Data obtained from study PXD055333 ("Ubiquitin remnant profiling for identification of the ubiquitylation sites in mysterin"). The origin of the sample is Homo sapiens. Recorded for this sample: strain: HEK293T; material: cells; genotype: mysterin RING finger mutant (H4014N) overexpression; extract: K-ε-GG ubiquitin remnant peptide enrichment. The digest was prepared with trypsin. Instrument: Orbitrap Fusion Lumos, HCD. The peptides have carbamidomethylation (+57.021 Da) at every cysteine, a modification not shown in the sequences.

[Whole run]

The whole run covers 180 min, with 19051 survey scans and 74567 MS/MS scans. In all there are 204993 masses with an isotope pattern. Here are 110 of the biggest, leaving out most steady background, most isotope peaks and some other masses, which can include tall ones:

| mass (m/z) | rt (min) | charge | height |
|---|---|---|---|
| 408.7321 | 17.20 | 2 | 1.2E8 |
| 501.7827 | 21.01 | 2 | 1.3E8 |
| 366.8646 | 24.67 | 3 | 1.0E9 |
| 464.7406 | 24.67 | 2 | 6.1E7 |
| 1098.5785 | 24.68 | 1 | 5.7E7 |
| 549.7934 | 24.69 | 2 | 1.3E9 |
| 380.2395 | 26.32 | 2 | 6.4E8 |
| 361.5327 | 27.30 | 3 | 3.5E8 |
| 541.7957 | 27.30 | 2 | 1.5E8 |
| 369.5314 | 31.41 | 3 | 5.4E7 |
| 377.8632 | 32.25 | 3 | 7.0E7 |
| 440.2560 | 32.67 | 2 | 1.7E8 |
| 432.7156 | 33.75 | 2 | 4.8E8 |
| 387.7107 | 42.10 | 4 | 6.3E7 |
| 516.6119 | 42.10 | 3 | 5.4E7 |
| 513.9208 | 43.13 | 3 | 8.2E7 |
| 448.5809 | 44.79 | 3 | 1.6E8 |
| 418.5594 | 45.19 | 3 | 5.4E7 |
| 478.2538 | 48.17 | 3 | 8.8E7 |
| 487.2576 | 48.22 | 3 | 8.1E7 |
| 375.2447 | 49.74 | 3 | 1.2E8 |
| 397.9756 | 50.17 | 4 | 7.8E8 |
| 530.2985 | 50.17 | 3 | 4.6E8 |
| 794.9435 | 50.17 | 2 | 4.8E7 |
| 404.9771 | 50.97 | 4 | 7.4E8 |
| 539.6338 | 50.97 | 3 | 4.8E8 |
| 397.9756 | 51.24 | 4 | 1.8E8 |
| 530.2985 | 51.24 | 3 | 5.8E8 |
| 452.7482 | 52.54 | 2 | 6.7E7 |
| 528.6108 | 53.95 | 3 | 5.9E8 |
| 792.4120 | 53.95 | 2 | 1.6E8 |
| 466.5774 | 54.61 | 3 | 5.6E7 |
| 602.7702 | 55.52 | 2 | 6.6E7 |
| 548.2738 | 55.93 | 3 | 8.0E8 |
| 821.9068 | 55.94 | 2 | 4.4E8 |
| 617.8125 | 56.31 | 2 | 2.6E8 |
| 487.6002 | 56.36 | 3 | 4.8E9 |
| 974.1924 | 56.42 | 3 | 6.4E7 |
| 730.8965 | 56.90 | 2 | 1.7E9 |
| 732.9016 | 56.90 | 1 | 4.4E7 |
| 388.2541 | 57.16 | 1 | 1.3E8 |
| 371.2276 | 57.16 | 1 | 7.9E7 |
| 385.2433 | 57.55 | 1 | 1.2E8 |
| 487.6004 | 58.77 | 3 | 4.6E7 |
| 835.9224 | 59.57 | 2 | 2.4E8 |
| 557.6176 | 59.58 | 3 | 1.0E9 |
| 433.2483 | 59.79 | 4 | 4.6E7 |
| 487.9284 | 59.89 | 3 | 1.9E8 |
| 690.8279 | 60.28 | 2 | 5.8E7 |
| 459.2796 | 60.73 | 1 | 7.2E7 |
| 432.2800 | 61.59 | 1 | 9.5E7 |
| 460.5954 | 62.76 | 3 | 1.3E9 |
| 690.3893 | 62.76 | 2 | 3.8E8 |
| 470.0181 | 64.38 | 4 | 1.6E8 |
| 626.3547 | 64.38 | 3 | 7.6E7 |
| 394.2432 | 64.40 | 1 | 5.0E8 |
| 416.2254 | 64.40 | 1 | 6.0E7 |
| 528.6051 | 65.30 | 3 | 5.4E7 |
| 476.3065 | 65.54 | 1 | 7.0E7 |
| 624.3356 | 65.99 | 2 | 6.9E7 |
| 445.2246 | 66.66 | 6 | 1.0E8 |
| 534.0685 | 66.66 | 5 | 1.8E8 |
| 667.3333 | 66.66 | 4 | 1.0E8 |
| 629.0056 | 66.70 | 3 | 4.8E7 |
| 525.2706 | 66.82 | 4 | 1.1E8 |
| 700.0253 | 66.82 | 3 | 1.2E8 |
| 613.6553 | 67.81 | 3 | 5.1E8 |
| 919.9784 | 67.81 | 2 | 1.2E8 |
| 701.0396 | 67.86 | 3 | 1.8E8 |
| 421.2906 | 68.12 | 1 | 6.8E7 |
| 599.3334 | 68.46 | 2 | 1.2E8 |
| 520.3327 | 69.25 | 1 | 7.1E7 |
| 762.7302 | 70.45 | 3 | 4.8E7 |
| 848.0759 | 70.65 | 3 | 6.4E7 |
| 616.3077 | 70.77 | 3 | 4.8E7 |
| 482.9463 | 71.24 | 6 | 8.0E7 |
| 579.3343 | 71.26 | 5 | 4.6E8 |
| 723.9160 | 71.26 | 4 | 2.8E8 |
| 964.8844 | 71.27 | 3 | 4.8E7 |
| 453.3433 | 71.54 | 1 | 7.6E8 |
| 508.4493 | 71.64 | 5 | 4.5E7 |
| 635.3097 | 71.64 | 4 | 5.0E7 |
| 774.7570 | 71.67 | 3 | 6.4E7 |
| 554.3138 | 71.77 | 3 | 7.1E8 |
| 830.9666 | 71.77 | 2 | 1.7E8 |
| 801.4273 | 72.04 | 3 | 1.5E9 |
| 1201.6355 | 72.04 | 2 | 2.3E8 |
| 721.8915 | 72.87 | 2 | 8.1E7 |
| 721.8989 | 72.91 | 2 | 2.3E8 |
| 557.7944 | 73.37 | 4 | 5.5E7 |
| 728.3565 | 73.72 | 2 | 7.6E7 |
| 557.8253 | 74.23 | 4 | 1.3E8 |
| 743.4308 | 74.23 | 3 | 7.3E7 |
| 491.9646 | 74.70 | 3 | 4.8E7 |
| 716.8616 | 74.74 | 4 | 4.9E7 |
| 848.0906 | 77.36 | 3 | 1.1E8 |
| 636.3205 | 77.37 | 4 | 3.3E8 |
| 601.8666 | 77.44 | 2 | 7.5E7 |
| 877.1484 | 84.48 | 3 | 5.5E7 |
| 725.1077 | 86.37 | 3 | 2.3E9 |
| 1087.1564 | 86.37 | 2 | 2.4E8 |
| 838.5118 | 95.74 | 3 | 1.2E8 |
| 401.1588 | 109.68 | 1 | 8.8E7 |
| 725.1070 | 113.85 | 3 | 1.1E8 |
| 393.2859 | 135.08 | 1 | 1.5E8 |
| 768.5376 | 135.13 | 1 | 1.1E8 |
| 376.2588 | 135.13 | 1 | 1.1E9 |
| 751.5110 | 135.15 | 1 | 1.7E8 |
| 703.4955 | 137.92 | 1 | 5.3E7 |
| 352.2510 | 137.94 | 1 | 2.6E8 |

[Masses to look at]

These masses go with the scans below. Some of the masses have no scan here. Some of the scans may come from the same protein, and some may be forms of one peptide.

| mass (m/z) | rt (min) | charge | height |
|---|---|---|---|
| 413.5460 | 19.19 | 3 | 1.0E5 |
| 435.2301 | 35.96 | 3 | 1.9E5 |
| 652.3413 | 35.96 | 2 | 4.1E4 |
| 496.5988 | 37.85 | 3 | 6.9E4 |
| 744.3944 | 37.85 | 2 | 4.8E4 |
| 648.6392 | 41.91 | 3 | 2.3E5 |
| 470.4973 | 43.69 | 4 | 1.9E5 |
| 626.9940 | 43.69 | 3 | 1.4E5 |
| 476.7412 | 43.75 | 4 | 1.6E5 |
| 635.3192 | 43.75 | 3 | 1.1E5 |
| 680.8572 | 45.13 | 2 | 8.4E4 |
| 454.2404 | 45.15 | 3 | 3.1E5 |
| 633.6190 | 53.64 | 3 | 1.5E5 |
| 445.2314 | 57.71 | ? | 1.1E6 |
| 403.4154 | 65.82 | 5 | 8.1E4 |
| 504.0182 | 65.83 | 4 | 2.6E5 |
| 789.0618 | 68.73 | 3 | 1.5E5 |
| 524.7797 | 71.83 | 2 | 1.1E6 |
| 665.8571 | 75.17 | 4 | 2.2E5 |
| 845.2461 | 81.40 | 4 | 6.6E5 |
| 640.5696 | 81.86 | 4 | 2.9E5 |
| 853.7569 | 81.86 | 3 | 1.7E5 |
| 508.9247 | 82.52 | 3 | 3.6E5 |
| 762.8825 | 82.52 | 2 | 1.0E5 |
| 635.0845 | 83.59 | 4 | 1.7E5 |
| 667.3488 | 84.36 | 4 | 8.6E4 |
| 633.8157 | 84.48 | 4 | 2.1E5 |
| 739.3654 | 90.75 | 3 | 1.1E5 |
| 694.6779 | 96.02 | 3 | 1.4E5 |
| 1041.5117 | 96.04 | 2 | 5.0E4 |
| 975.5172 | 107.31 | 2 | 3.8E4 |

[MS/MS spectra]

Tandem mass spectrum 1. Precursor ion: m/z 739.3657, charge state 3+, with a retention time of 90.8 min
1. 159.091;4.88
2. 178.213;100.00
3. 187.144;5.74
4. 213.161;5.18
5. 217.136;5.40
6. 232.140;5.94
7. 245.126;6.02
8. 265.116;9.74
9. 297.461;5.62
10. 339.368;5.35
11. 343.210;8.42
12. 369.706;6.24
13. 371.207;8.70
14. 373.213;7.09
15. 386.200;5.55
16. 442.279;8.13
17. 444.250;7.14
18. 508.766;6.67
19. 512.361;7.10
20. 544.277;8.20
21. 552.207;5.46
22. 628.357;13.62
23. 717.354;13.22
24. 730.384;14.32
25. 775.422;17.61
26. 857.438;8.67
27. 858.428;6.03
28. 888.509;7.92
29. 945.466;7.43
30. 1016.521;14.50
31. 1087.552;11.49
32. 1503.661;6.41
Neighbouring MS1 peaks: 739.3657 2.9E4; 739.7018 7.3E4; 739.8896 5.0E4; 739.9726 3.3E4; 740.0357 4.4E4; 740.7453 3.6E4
First choice: EYLICEDYK[GG]LFWVAPR
Conf.: 90%
Source protein: Mitotic checkpoint serine/threonine-protein kinase BUB1 beta (BUB1B, O60566)
Peak annotations: [(775.422, "y6"), (628.357, "y5"), (265.116, "a2"), (343.210, "y3"), (442.279, "y4"), (888.509, "y7"), (159.091, "immonium W")]

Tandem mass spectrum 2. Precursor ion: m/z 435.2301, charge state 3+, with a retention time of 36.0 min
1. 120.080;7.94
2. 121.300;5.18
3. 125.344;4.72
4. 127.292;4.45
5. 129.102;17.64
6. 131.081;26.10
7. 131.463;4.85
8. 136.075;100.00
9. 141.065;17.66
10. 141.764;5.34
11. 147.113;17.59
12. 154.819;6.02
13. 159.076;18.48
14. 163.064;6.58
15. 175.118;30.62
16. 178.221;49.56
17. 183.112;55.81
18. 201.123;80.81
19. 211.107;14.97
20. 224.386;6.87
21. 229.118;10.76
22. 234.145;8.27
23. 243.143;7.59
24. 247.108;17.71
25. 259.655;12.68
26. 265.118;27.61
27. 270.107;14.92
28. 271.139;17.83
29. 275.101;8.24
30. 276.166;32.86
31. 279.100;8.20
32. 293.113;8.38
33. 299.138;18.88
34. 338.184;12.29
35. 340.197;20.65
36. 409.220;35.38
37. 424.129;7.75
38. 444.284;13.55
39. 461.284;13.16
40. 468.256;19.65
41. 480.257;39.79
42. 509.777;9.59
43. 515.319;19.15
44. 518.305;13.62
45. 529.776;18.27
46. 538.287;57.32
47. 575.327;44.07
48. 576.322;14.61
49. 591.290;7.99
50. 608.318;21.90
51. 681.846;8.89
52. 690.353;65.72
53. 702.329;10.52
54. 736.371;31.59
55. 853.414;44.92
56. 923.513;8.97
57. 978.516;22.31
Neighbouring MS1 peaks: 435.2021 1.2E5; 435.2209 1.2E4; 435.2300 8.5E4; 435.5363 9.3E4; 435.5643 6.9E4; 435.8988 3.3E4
First choice: EVPK[GG]QQAAYR
Conf.: 99%
Source protein: Protein RCC2 (RCC2, Q9P258)
Peak annotations: [(136.075, "immonium Y"), (201.123, "a2"), (538.287, "y8^2+"), (480.257, "y4"), (409.220, "y3"), (736.371, "y6"), (175.118, "y1"), (978.516, "y7"), (608.318, "y5"), (468.256, "int. PK[GG]Q"), (529.776, "y8-17^2+"), (271.139, "int. QAA"), (211.107, "b2-18"), (338.184, "y2"), (229.118, "b2"), (591.290, "y5-17")]

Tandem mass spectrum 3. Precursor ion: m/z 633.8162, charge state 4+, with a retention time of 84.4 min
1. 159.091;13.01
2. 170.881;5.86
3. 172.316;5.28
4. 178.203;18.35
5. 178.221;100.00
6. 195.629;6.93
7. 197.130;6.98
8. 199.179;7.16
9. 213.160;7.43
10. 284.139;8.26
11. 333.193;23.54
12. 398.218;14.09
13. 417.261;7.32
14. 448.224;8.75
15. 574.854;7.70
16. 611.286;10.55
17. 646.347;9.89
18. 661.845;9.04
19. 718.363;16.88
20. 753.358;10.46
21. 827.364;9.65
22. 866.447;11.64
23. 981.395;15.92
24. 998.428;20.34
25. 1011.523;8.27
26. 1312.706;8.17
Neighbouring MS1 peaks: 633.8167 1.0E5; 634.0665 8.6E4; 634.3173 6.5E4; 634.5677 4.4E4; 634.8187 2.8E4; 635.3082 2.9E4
First choice: LFHPEELK[GG]DVIVGNTDYDWK
Conf.: 90%
Source protein: E3 ISG15--protein ligase HERC5 (HERC5, Q9UII4)
Peak annotations: [(333.193, "y2"), (998.428, "y8"), (981.395, "y8-17"), (398.218, "b3"), (159.091, "immonium W"), (866.447, "b7"), (611.286, "y4"), (753.358, "b6"), (827.364, "y6"), (661.845, "b10^2+"), (448.224, "y3")]

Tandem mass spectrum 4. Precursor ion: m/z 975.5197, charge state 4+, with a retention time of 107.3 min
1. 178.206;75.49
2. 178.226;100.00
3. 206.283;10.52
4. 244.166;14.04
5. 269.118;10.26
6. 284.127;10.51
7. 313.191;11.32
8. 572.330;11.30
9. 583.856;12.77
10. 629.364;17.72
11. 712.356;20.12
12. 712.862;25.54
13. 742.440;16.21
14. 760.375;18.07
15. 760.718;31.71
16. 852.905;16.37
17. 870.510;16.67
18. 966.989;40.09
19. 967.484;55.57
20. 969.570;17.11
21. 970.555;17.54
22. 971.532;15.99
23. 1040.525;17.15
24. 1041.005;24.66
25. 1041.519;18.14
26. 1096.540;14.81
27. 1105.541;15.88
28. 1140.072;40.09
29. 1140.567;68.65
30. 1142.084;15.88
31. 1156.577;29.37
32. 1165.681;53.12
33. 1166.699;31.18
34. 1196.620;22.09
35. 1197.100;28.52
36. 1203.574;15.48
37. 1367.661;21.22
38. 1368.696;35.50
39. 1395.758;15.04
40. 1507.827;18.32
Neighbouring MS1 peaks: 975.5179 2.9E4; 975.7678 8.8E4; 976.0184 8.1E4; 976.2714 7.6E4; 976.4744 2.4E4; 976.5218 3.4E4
First choice: K[GG]PSPEELDKGIDPDSPLFQAILDNPVVQLGLTNPK
Conf.: 50%
Lower-ranked matches: KPSPEELDK[GG]GIDPDSPLFQAILDNPVVQLGLTNPK 35%
Source protein: Ubiquitin-associated domain-containing protein 1 (UBAC1, Q9BSL1)
Peak annotations for the first candidate: [(1140.567, "b20^2+ isotope"), (967.484, "b17^2+ isotope"), (1165.681, "y11"), (966.989, "b17^2+"), (1140.072, "b20^2+"), (712.862, "b12^2+ isotope"), (1196.620, "b21^2+"), (1367.661, "b24^2+"), (712.356, "b12^2+"), (1507.827, "y14"), (760.375, "b20^3+"), (629.364, "y6"), (1040.525, "b18^2+"), (969.570, "y9"), (870.510, "y8"), (852.905, "b15-18^2+"), (742.440, "y7"), (244.166, "y2"), (572.330, "y5")]

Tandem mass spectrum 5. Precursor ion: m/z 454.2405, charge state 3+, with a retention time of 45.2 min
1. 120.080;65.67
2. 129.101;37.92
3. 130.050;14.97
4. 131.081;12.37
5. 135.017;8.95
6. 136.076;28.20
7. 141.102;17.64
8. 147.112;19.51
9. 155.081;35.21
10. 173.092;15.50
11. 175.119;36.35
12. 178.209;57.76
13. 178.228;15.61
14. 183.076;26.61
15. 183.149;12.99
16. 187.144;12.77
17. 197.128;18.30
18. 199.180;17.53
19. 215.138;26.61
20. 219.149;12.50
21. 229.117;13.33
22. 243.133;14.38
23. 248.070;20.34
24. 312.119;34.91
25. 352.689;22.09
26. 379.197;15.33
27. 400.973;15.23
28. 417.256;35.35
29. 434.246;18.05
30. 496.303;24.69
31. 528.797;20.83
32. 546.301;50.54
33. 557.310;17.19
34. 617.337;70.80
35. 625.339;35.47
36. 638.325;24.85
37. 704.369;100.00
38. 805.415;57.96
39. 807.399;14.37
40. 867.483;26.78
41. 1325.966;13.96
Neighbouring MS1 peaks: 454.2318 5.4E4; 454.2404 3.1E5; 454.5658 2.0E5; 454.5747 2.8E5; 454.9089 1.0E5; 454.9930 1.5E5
First choice: EAELLTSAEK[GG]R
Conf.: 99%
Source protein: Mitotic checkpoint serine/threonine-protein kinase BUB1 beta (BUB1B, O60566)
Peak annotations: [(704.369, "y5"), (617.337, "y4"), (805.415, "y6"), (546.301, "y3"), (175.119, "y1"), (417.256, "y2"), (312.119, "b3-18"), (183.076, "b2-18"), (352.689, "y5^2+"), (173.092, "a2")]

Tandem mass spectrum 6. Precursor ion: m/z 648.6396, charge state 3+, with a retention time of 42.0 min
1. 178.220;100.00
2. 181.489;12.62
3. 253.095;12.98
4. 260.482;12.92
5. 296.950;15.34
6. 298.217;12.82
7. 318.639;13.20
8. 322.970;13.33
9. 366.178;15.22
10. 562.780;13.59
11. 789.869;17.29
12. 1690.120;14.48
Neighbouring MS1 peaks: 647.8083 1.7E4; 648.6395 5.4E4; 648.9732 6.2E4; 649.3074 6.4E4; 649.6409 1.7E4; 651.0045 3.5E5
First choice: IHDPYDCNK[GG]NNQALK
Conf.: 40%
Lower-ranked matches: IHDPYDCNKNNQALK[GG] 10%
Source protein: Mitotic checkpoint serine/threonine-protein kinase BUB1 beta (BUB1B, O60566), if the peptide is right
Peak annotations for the first candidate: [(789.869, "y12^2+"), (366.178, "b3")]

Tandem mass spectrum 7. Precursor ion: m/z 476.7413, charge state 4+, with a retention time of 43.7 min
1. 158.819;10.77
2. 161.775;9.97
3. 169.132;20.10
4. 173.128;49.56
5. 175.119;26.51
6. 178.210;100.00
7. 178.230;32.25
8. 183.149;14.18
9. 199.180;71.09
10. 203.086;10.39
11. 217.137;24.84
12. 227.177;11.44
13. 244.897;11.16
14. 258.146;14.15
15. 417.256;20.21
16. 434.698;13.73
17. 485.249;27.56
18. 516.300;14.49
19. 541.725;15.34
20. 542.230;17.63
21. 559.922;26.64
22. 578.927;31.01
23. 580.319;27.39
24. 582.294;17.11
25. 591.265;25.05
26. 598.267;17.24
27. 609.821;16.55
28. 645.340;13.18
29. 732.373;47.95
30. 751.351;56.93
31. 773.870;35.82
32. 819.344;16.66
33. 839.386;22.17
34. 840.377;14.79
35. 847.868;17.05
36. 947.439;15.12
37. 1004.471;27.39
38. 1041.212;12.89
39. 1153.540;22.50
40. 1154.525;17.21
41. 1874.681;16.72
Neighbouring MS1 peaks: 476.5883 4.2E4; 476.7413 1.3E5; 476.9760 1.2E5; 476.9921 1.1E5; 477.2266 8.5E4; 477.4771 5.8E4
First choice: IIMADKEVGNK[GG]EDAEK
Conf.: 90%
Source protein: BRCA1-A complex subunit RAP80 (UIMC1, Q96RL1)
Peak annotations: [(199.180, "a2"), (773.870, "y13^2+"), (1004.471, "y8"), (559.922, "y14^3+"), (591.265, "y5"), (839.386, "y14^2+"), (947.439, "y7"), (258.146, "y2-18"), (227.177, "b2")]

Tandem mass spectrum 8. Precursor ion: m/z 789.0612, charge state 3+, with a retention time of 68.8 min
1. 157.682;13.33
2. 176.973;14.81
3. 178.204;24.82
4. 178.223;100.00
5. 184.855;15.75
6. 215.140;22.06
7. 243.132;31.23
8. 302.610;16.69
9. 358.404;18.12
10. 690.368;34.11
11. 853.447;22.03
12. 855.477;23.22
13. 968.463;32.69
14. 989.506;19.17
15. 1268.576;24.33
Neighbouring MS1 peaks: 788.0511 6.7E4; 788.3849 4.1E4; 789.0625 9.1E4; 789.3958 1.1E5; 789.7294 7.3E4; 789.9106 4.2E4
First choice: LEIEKEIELGNEDYCIK[GG]R
Conf.: 90%
Source protein: Mitotic checkpoint serine/threonine-protein kinase BUB1 beta (BUB1B, O60566)
Peak annotations: [(690.368, "y4"), (968.463, "y6"), (243.132, "b2"), (1268.576, "y9"), (855.477, "b7"), (215.140, "a2"), (853.447, "y5")]

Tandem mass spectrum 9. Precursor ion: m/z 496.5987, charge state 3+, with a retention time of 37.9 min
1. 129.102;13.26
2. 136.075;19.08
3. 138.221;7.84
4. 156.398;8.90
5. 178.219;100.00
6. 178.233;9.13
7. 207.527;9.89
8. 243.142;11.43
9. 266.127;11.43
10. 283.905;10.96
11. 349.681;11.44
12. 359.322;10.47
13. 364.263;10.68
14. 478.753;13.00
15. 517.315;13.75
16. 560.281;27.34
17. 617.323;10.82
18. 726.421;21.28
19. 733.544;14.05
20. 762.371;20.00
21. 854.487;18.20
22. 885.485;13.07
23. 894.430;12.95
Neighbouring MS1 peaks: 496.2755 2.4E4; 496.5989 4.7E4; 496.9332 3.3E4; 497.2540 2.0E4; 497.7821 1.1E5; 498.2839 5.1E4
First choice: LK[GG]EIQTTQQER
Conf.: 90%
Source protein: Mitotic checkpoint serine/threonine-protein kinase BUB1 beta (BUB1B, O60566)
Peak annotations: [(560.281, "y4"), (726.421, "b5"), (762.371, "y6"), (243.142, "b3^2+")]

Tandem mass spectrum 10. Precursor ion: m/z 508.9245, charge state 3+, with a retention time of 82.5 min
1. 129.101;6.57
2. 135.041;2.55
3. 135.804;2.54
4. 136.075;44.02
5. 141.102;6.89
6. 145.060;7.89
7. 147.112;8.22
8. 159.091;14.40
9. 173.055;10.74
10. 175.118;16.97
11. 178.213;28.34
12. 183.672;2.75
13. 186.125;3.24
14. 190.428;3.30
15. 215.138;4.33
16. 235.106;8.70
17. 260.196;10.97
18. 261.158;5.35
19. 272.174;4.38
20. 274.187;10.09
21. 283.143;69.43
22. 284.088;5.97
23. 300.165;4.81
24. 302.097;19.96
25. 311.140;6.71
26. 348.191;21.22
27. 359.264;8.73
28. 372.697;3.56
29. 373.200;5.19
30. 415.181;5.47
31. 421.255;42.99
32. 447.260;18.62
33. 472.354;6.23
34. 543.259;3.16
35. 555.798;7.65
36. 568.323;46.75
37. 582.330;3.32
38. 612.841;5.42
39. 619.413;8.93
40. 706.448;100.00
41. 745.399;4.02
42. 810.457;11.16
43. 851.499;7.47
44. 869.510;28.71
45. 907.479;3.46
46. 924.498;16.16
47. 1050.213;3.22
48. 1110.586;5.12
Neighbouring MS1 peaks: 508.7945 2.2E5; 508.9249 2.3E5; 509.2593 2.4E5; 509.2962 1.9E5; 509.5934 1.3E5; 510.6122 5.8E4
First choice: DGELWNK[GG]FFVR
Conf.: 99%
Source protein: Mitotic checkpoint serine/threonine-protein kinase BUB1 beta (BUB1B, O60566)
Peak annotations: [(568.323, "y4"), (421.255, "y3"), (302.097, "b3"), (175.118, "y1"), (924.498, "y6"), (159.091, "immonium W"), (810.457, "y5"), (173.055, "b2"), (274.187, "y2"), (145.060, "a2"), (555.798, "y7^2+"), (284.088, "b3-18"), (415.181, "b4"), (1110.586, "y7"), (907.479, "y6-17")]

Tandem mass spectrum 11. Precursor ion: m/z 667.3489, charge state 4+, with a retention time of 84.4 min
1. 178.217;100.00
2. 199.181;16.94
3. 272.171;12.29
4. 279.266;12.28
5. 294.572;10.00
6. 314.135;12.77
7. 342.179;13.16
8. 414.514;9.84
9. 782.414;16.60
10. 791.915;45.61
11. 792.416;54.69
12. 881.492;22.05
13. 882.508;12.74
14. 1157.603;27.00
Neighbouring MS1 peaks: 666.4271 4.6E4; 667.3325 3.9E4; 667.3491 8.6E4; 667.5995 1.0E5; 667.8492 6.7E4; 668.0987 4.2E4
First choice: VNQVK[GG]CQLPESIFQVDELLHR
Conf.: 60%
Source protein: E3 ISG15--protein ligase HERC5 (HERC5, Q9UII4), if the peptide is right
Peak annotations: [(792.416, "y13^2+ isotope"), (791.915, "y13^2+"), (881.492, "y7"), (782.414, "y6"), (342.179, "b3"), (314.135, "int. PES")]

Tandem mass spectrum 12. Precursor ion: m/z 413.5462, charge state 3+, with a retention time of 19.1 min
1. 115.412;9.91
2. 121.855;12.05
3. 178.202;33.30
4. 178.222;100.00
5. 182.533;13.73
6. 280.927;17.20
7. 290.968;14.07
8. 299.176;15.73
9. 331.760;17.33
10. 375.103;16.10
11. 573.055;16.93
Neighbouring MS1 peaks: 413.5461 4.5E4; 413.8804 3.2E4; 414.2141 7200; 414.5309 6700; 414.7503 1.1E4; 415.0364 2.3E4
First choice: unassigned

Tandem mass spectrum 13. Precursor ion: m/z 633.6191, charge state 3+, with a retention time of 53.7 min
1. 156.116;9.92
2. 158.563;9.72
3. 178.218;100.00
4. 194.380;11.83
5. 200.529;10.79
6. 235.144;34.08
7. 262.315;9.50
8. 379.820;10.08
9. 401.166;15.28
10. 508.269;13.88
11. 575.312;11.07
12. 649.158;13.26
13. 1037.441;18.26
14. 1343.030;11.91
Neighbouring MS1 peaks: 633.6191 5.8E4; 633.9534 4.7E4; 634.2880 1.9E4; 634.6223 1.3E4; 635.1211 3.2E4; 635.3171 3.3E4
First choice: YVENNK[GG]NADNDWFR
Conf.: 60%
Source protein: Ubiquitin-fold modifier-conjugating enzyme 1 (UFC1, Q9Y3C8), if the peptide is right
Peak annotations: [(235.144, "a2"), (1037.441, "y8"), (508.269, "y3")]

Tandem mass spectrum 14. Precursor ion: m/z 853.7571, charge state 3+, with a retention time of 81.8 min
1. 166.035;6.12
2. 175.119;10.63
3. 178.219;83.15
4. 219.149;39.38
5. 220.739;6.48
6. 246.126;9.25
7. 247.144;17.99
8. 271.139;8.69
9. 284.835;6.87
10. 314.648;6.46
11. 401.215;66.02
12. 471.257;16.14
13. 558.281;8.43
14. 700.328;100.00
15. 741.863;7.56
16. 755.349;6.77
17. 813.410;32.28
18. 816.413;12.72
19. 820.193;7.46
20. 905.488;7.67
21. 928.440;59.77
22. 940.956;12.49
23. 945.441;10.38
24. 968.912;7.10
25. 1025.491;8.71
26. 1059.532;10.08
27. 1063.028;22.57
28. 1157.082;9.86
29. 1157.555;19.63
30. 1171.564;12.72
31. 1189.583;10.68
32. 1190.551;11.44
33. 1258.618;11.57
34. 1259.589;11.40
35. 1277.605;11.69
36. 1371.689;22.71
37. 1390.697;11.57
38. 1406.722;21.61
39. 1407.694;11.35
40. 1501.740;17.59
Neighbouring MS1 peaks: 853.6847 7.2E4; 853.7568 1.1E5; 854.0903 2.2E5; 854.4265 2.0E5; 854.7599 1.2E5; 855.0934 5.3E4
First choice: FVSTPFHEIMSLK[GG]DLPSDPER
Conf.: 99%
Source protein: Mitotic checkpoint serine/threonine-protein kinase BUB1 beta (BUB1B, O60566)
Peak annotations: [(700.328, "y6"), (401.215, "y3"), (928.440, "y8"), (219.149, "a2"), (813.410, "y7"), (1371.689, "b12-18"), (1063.028, "y17^2+"), (247.144, "b2"), (1501.740, "y12"), (471.257, "int. LK[GG]D"), (816.413, "b7"), (1171.564, "b10-18"), (940.956, "y15^2+"), (1189.583, "b10"), (175.119, "y1"), (945.441, "b8"), (1157.082, "y19^2+")]

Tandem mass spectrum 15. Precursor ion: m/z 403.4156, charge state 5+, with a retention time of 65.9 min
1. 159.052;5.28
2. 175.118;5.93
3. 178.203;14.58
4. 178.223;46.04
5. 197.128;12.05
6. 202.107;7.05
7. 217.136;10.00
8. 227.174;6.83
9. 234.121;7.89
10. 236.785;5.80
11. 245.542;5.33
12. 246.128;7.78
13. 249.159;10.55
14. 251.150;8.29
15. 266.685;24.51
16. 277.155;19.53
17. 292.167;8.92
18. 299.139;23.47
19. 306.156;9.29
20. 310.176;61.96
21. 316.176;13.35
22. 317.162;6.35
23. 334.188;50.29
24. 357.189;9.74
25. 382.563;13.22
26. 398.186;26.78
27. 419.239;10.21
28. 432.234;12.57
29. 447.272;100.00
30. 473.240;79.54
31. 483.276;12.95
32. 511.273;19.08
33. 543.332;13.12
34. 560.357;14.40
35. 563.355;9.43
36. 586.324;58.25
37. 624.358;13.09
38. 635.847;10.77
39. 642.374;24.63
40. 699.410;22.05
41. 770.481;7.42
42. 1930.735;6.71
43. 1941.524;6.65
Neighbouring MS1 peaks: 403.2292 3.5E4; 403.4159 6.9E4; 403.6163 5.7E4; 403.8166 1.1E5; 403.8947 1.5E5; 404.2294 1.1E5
First choice: GGK[GG]ICLTDHFKPLWAR
Conf.: 90%
Source protein: Ubiquitin-fold modifier-conjugating enzyme 1 (UFC1, Q9Y3C8)
Peak annotations: [(642.374, "y5"), (432.234, "y3"), (635.847, "y10^2+"), (357.189, "b3"), (770.481, "y6"), (175.118, "y1")]
Likely interfering peptide: M[Oxidation]IHILLYYK, charge 3, m/z 403.89; its peaks: y2 310.176, b3 398.186, y3 473.240, b4 511.273, y4 586.324, b5 624.358, y5 699.410

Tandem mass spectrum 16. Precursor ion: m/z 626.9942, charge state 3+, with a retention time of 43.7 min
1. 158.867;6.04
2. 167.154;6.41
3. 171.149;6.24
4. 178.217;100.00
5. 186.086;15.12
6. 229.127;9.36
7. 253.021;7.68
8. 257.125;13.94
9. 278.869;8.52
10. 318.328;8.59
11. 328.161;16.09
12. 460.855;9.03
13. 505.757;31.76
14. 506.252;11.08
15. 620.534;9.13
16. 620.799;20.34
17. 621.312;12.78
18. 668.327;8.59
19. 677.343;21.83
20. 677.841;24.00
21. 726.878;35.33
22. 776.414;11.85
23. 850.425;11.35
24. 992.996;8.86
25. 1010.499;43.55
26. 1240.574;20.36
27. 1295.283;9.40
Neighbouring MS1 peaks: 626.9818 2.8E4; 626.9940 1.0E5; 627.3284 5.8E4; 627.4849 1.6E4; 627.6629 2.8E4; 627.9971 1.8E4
First choice: AGGAAVVITEPEHTK[GG]ER
Conf.: 90%
Source protein: Protein RCC2 (RCC2, Q9P258)
Peak annotations: [(1010.499, "y7"), (726.878, "y11^2+"), (505.757, "y7^2+"), (677.841, "y10^2+ isotope"), (677.343, "y10^2+"), (1240.574, "y9"), (620.799, "y9^2+"), (328.161, "b5"), (186.086, "b3"), (257.125, "b4"), (621.312, "prec-17^3+"), (776.414, "y12^2+"), (668.327, "y10-18^2+")]

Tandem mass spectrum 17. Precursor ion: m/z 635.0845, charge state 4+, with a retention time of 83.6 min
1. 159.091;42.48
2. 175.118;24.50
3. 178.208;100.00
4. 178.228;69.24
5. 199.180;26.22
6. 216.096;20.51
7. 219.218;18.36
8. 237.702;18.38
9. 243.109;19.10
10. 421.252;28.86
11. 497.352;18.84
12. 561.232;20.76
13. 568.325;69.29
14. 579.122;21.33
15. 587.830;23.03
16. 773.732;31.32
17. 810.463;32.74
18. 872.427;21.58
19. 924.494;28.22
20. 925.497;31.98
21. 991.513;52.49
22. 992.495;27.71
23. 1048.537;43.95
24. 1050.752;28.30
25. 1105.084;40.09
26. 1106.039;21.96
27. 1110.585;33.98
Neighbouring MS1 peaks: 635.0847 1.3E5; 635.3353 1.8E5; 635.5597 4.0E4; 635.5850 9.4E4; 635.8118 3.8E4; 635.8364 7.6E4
Relative to scan 10, the neutral mass is about 1012.56 Da heavier. The peaks in common include that scan's y1, y3, y4, y5, y6 and y7.
First choice: LSQNISELKDGELWNK[GG]FFVR
Conf.: 90%
Source protein: Mitotic checkpoint serine/threonine-protein kinase BUB1 beta (BUB1B, O60566)
Peak annotations: [(568.325, "y4"), (991.513, "y15^2+"), (159.091, "immonium W"), (1105.084, "y17^2+"), (1110.585, "y7"), (810.463, "y5"), (925.497, "y6 isotope"), (421.252, "y3"), (924.494, "y6"), (175.118, "y1")]

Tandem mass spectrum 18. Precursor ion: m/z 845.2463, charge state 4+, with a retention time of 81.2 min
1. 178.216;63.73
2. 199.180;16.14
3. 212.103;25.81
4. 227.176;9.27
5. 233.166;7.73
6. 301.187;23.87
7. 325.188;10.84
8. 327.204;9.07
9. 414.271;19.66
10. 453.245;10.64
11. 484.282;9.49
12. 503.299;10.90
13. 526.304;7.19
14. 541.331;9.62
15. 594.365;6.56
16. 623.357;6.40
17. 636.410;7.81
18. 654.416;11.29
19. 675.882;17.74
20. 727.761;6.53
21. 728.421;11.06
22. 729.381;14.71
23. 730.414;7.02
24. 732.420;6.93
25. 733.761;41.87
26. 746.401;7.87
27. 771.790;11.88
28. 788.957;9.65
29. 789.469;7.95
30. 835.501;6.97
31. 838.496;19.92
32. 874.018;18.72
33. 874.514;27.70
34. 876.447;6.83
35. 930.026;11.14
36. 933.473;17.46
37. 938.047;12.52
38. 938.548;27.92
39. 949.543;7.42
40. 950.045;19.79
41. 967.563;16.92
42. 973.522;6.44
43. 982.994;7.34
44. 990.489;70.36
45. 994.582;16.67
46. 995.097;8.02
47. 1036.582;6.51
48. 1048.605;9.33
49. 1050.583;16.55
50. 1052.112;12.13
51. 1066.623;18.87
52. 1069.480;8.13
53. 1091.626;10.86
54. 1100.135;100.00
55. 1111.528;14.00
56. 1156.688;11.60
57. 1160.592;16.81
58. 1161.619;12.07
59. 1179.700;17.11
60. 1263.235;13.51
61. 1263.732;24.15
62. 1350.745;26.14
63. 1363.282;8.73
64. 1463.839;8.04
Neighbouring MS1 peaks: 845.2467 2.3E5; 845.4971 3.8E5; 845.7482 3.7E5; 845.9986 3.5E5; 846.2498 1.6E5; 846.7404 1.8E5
First choice: LLGGVTIAQGGVLPNIQAVLLPKKTESHK[GG]PGK
Conf.: 40%
Lower-ranked matches: LLGGVTIAQGGVLPNIQAVLLPKK[GG]TESHKPGK 30%; LLGGVTIAQGGVLPNIQAVLLPK[GG]KTESHKPGK 20%
Source protein: Histone H2A type 2-B (H2AC21, Q8IUE6)
Peak annotations for the first candidate: [(1100.135, "y19^2+"), (733.761, "y19^3+"), (938.548, "y16^2+ isotope"), (874.514, "y15^2+ isotope"), (1350.745, "y11"), (212.103, "int. PN"), (1263.732, "y23^2+ isotope"), (301.187, "y3"), (838.496, "y14^2+"), (1066.623, "b12"), (874.018, "y15^2+"), (675.882, "y11^2+"), (1179.700, "b13"), (967.563, "b11"), (994.582, "y17^2+"), (199.180, "a2"), (1263.235, "y23^2+"), (938.047, "y16^2+"), (1156.688, "y20^2+"), (654.416, "b7"), (1091.626, "y19-17^2+"), (325.188, "int. LPN"), (453.245, "int. PNIQ"), (788.957, "y13^2+"), (541.331, "b6"), (1048.605, "b12-18"), (227.176, "b2"), (327.204, "int. LGGV"), (1463.839, "y12"), (636.410, "b7-18"), (949.543, "b11-18"), (526.304, "y13^3+"), (835.501, "b9-18"), (732.420, "y12^2+")]

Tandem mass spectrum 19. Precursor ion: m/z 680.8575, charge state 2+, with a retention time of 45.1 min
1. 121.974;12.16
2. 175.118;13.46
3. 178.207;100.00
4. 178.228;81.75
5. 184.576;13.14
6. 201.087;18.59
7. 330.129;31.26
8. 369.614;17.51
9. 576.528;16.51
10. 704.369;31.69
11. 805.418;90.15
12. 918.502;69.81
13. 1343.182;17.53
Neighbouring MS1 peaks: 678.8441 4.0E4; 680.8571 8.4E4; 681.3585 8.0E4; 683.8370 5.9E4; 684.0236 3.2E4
Same neutral mass as scan 5, in a different charge state and at about the same time. Shared peaks include scan 5's y1, y5 and y6.
First choice: EAELLTSAEK[GG]R
Conf.: 99%
Source protein: Mitotic checkpoint serine/threonine-protein kinase BUB1 beta (BUB1B, O60566)
Peak annotations: [(805.418, "y6"), (918.502, "y7"), (704.369, "y5"), (330.129, "b3"), (201.087, "b2"), (175.118, "y1")]

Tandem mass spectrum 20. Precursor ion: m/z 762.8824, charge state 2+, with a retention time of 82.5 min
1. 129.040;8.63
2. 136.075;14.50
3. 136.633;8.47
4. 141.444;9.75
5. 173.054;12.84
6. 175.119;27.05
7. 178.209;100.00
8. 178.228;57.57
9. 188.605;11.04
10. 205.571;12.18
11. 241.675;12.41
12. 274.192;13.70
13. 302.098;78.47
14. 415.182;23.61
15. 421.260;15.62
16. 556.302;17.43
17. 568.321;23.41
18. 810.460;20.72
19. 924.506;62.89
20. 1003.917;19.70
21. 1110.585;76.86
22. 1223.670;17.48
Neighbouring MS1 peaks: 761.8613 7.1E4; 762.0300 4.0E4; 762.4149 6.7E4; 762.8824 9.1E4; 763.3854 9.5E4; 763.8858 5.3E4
The same neutral mass as scan 10, in a different charge state and at about the same time. The peaks in common include that scan's b3, b4, y1, y3, y4, y5, y6 and y7.
First choice: DGELWNK[GG]FFVR
Conf.: 99%
Source protein: Mitotic checkpoint serine/threonine-protein kinase BUB1 beta (BUB1B, O60566)
Peak annotations: [(302.098, "b3"), (1110.585, "y7"), (924.506, "y6"), (175.119, "y1"), (415.182, "b4"), (568.321, "y4"), (810.460, "y5"), (1223.670, "y8"), (421.260, "y3"), (173.054, "b2")]

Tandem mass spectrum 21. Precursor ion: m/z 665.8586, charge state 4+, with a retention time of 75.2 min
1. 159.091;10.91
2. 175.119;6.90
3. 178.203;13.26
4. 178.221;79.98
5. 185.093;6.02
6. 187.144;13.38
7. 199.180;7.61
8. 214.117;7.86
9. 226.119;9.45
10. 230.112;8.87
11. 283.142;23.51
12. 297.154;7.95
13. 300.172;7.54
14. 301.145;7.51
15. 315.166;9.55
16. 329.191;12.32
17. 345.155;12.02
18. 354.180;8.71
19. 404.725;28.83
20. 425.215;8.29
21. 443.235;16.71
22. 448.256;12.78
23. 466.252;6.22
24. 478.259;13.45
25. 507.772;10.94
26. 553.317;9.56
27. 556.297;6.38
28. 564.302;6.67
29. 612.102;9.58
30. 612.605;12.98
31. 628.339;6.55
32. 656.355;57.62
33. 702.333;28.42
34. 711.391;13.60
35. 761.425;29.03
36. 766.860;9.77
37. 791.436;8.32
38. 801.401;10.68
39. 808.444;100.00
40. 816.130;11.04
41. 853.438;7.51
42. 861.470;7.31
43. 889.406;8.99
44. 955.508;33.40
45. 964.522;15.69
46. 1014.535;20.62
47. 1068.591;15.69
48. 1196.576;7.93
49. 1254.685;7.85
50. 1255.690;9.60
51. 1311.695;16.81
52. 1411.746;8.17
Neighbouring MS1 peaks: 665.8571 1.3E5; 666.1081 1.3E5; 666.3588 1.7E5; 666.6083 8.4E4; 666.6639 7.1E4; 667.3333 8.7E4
First choice: AAATQPAK[GG]SPGAQLWLFPSAAGLHR
Conf.: 90%
Source protein: E3 ISG15--protein ligase HERC5 (HERC5, Q9UII4)
Peak annotations: [(808.444, "y8"), (955.508, "y9"), (404.725, "y8^2+"), (1068.591, "y10"), (711.391, "y7"), (478.259, "y9^2+"), (159.091, "immonium W"), (1255.690, "y11 isotope"), (553.317, "y5"), (315.166, "b4"), (226.119, "int. PGA"), (230.112, "int. SAA"), (354.180, "int. PGAQ"), (425.215, "b5-18"), (297.154, "b4-18"), (214.117, "b3"), (1254.685, "y11"), (853.438, "b8"), (175.119, "y1")]

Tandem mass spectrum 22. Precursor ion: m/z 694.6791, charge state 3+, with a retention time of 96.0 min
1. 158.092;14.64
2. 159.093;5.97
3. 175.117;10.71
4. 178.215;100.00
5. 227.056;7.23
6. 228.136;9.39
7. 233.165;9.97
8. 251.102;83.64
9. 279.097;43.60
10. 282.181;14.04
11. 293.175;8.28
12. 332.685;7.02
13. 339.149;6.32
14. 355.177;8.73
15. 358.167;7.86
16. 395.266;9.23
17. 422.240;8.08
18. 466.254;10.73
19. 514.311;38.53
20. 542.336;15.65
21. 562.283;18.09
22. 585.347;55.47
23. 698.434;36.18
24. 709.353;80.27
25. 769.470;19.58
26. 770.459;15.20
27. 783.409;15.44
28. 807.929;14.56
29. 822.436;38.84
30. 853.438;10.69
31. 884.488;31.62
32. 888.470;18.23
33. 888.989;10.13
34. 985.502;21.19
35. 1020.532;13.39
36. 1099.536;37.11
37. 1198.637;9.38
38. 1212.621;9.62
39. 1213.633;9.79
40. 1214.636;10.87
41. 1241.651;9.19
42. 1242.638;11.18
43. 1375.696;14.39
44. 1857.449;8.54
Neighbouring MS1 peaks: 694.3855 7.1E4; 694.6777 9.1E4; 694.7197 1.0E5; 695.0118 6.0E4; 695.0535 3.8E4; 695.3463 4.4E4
First choice: DYVSK[GG]YINYIFNDSVK
Conf.: 99%
Source protein: E3 ISG15--protein ligase HERC5 (HERC5, Q9UII4)
Peak annotations: [(251.102, "a2"), (709.353, "y6"), (279.097, "b2"), (822.436, "y7"), (1099.536, "y9"), (985.502, "y8"), (562.283, "y5"), (1375.696, "y11"), (1214.636, "y10 2nd isotope"), (1213.633, "y10 isotope"), (1212.621, "y10"), (355.177, "y6^2+")]

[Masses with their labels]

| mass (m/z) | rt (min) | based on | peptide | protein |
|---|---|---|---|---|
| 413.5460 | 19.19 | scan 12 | unknown | - |
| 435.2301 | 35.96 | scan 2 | EVPK[GG]QQAAYR | RCC2 |
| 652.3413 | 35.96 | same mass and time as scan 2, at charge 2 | EVPK[GG]QQAAYR | RCC2 |
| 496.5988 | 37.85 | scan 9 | LK[GG]EIQTTQQER | BUB1B |
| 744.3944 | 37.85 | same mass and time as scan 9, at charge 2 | LK[GG]EIQTTQQER | BUB1B |
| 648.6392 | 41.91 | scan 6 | IHDPYDCNK[GG]NNQALK (only a guess) | BUB1B, if the peptide is right |
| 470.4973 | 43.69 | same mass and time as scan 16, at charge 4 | AGGAAVVITEPEHTK[GG]ER | RCC2 |
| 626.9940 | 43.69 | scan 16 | AGGAAVVITEPEHTK[GG]ER | RCC2 |
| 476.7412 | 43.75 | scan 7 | IIMADKEVGNK[GG]EDAEK | UIMC1 |
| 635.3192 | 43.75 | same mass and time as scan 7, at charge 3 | IIMADKEVGNK[GG]EDAEK | UIMC1 |
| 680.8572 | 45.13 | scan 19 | EAELLTSAEK[GG]R | BUB1B |
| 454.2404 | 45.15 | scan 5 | EAELLTSAEK[GG]R | BUB1B |
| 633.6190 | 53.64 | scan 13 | YVENNK[GG]NADNDWFR (uncertain) | UFC1, if the peptide is right |
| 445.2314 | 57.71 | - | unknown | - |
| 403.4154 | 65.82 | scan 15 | GGK[GG]ICLTDHFKPLWAR | UFC1 |
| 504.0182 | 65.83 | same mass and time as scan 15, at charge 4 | GGK[GG]ICLTDHFKPLWAR | UFC1 |
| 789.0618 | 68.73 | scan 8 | LEIEKEIELGNEDYCIK[GG]R | BUB1B |
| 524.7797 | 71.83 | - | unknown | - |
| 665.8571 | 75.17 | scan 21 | AAATQPAK[GG]SPGAQLWLFPSAAGLHR | HERC5 |
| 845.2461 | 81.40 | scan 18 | LLGGVTIAQGGVLPNIQAVLLPKKTESHK[GG]PGK (site uncertain) | H2AC21 |
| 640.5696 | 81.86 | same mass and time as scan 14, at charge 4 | FVSTPFHEIMSLK[GG]DLPSDPER | BUB1B |
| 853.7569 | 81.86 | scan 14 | FVSTPFHEIMSLK[GG]DLPSDPER | BUB1B |
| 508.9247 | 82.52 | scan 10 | DGELWNK[GG]FFVR | BUB1B |
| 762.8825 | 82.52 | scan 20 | DGELWNK[GG]FFVR | BUB1B |
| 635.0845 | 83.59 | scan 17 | LSQNISELKDGELWNK[GG]FFVR | BUB1B |
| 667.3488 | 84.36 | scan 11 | VNQVK[GG]CQLPESIFQVDELLHR (uncertain) | HERC5, if the peptide is right |
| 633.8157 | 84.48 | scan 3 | LFHPEELK[GG]DVIVGNTDYDWK | HERC5 |
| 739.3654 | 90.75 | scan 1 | EYLICEDYK[GG]LFWVAPR | BUB1B |
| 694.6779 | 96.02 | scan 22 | DYVSK[GG]YINYIFNDSVK | HERC5 |
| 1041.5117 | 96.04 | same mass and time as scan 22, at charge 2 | DYVSK[GG]YINYIFNDSVK | HERC5 |
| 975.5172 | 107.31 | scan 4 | K[GG]PSPEELDKGIDPDSPLFQAILDNPVVQLGLTNPK (site uncertain) | UBAC1 |

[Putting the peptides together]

- Scans 1, 5, 8, 9, 10, 14, 17, 19 and 20: 7 peptides of Mitotic checkpoint serine/threonine-protein kinase BUB1 beta (BUB1B, O60566). These scans cover residues 429-439, 453-463, 617-637, 753-786 and 980-999 of its 1050 residues. Scan 6 may belong here too.
- Scans 2 and 16: 2 peptides of Protein RCC2 (RCC2, Q9P258). These scans cover residues 78-94 and 121-130 of its 522 residues.
- Scans 3, 21 and 22: 3 peptides of E3 ISG15--protein ligase HERC5 (HERC5, Q9UII4). These scans cover residues 20-44, 863-878 and 899-918 of its 1024 residues. Scan 11 may belong here too.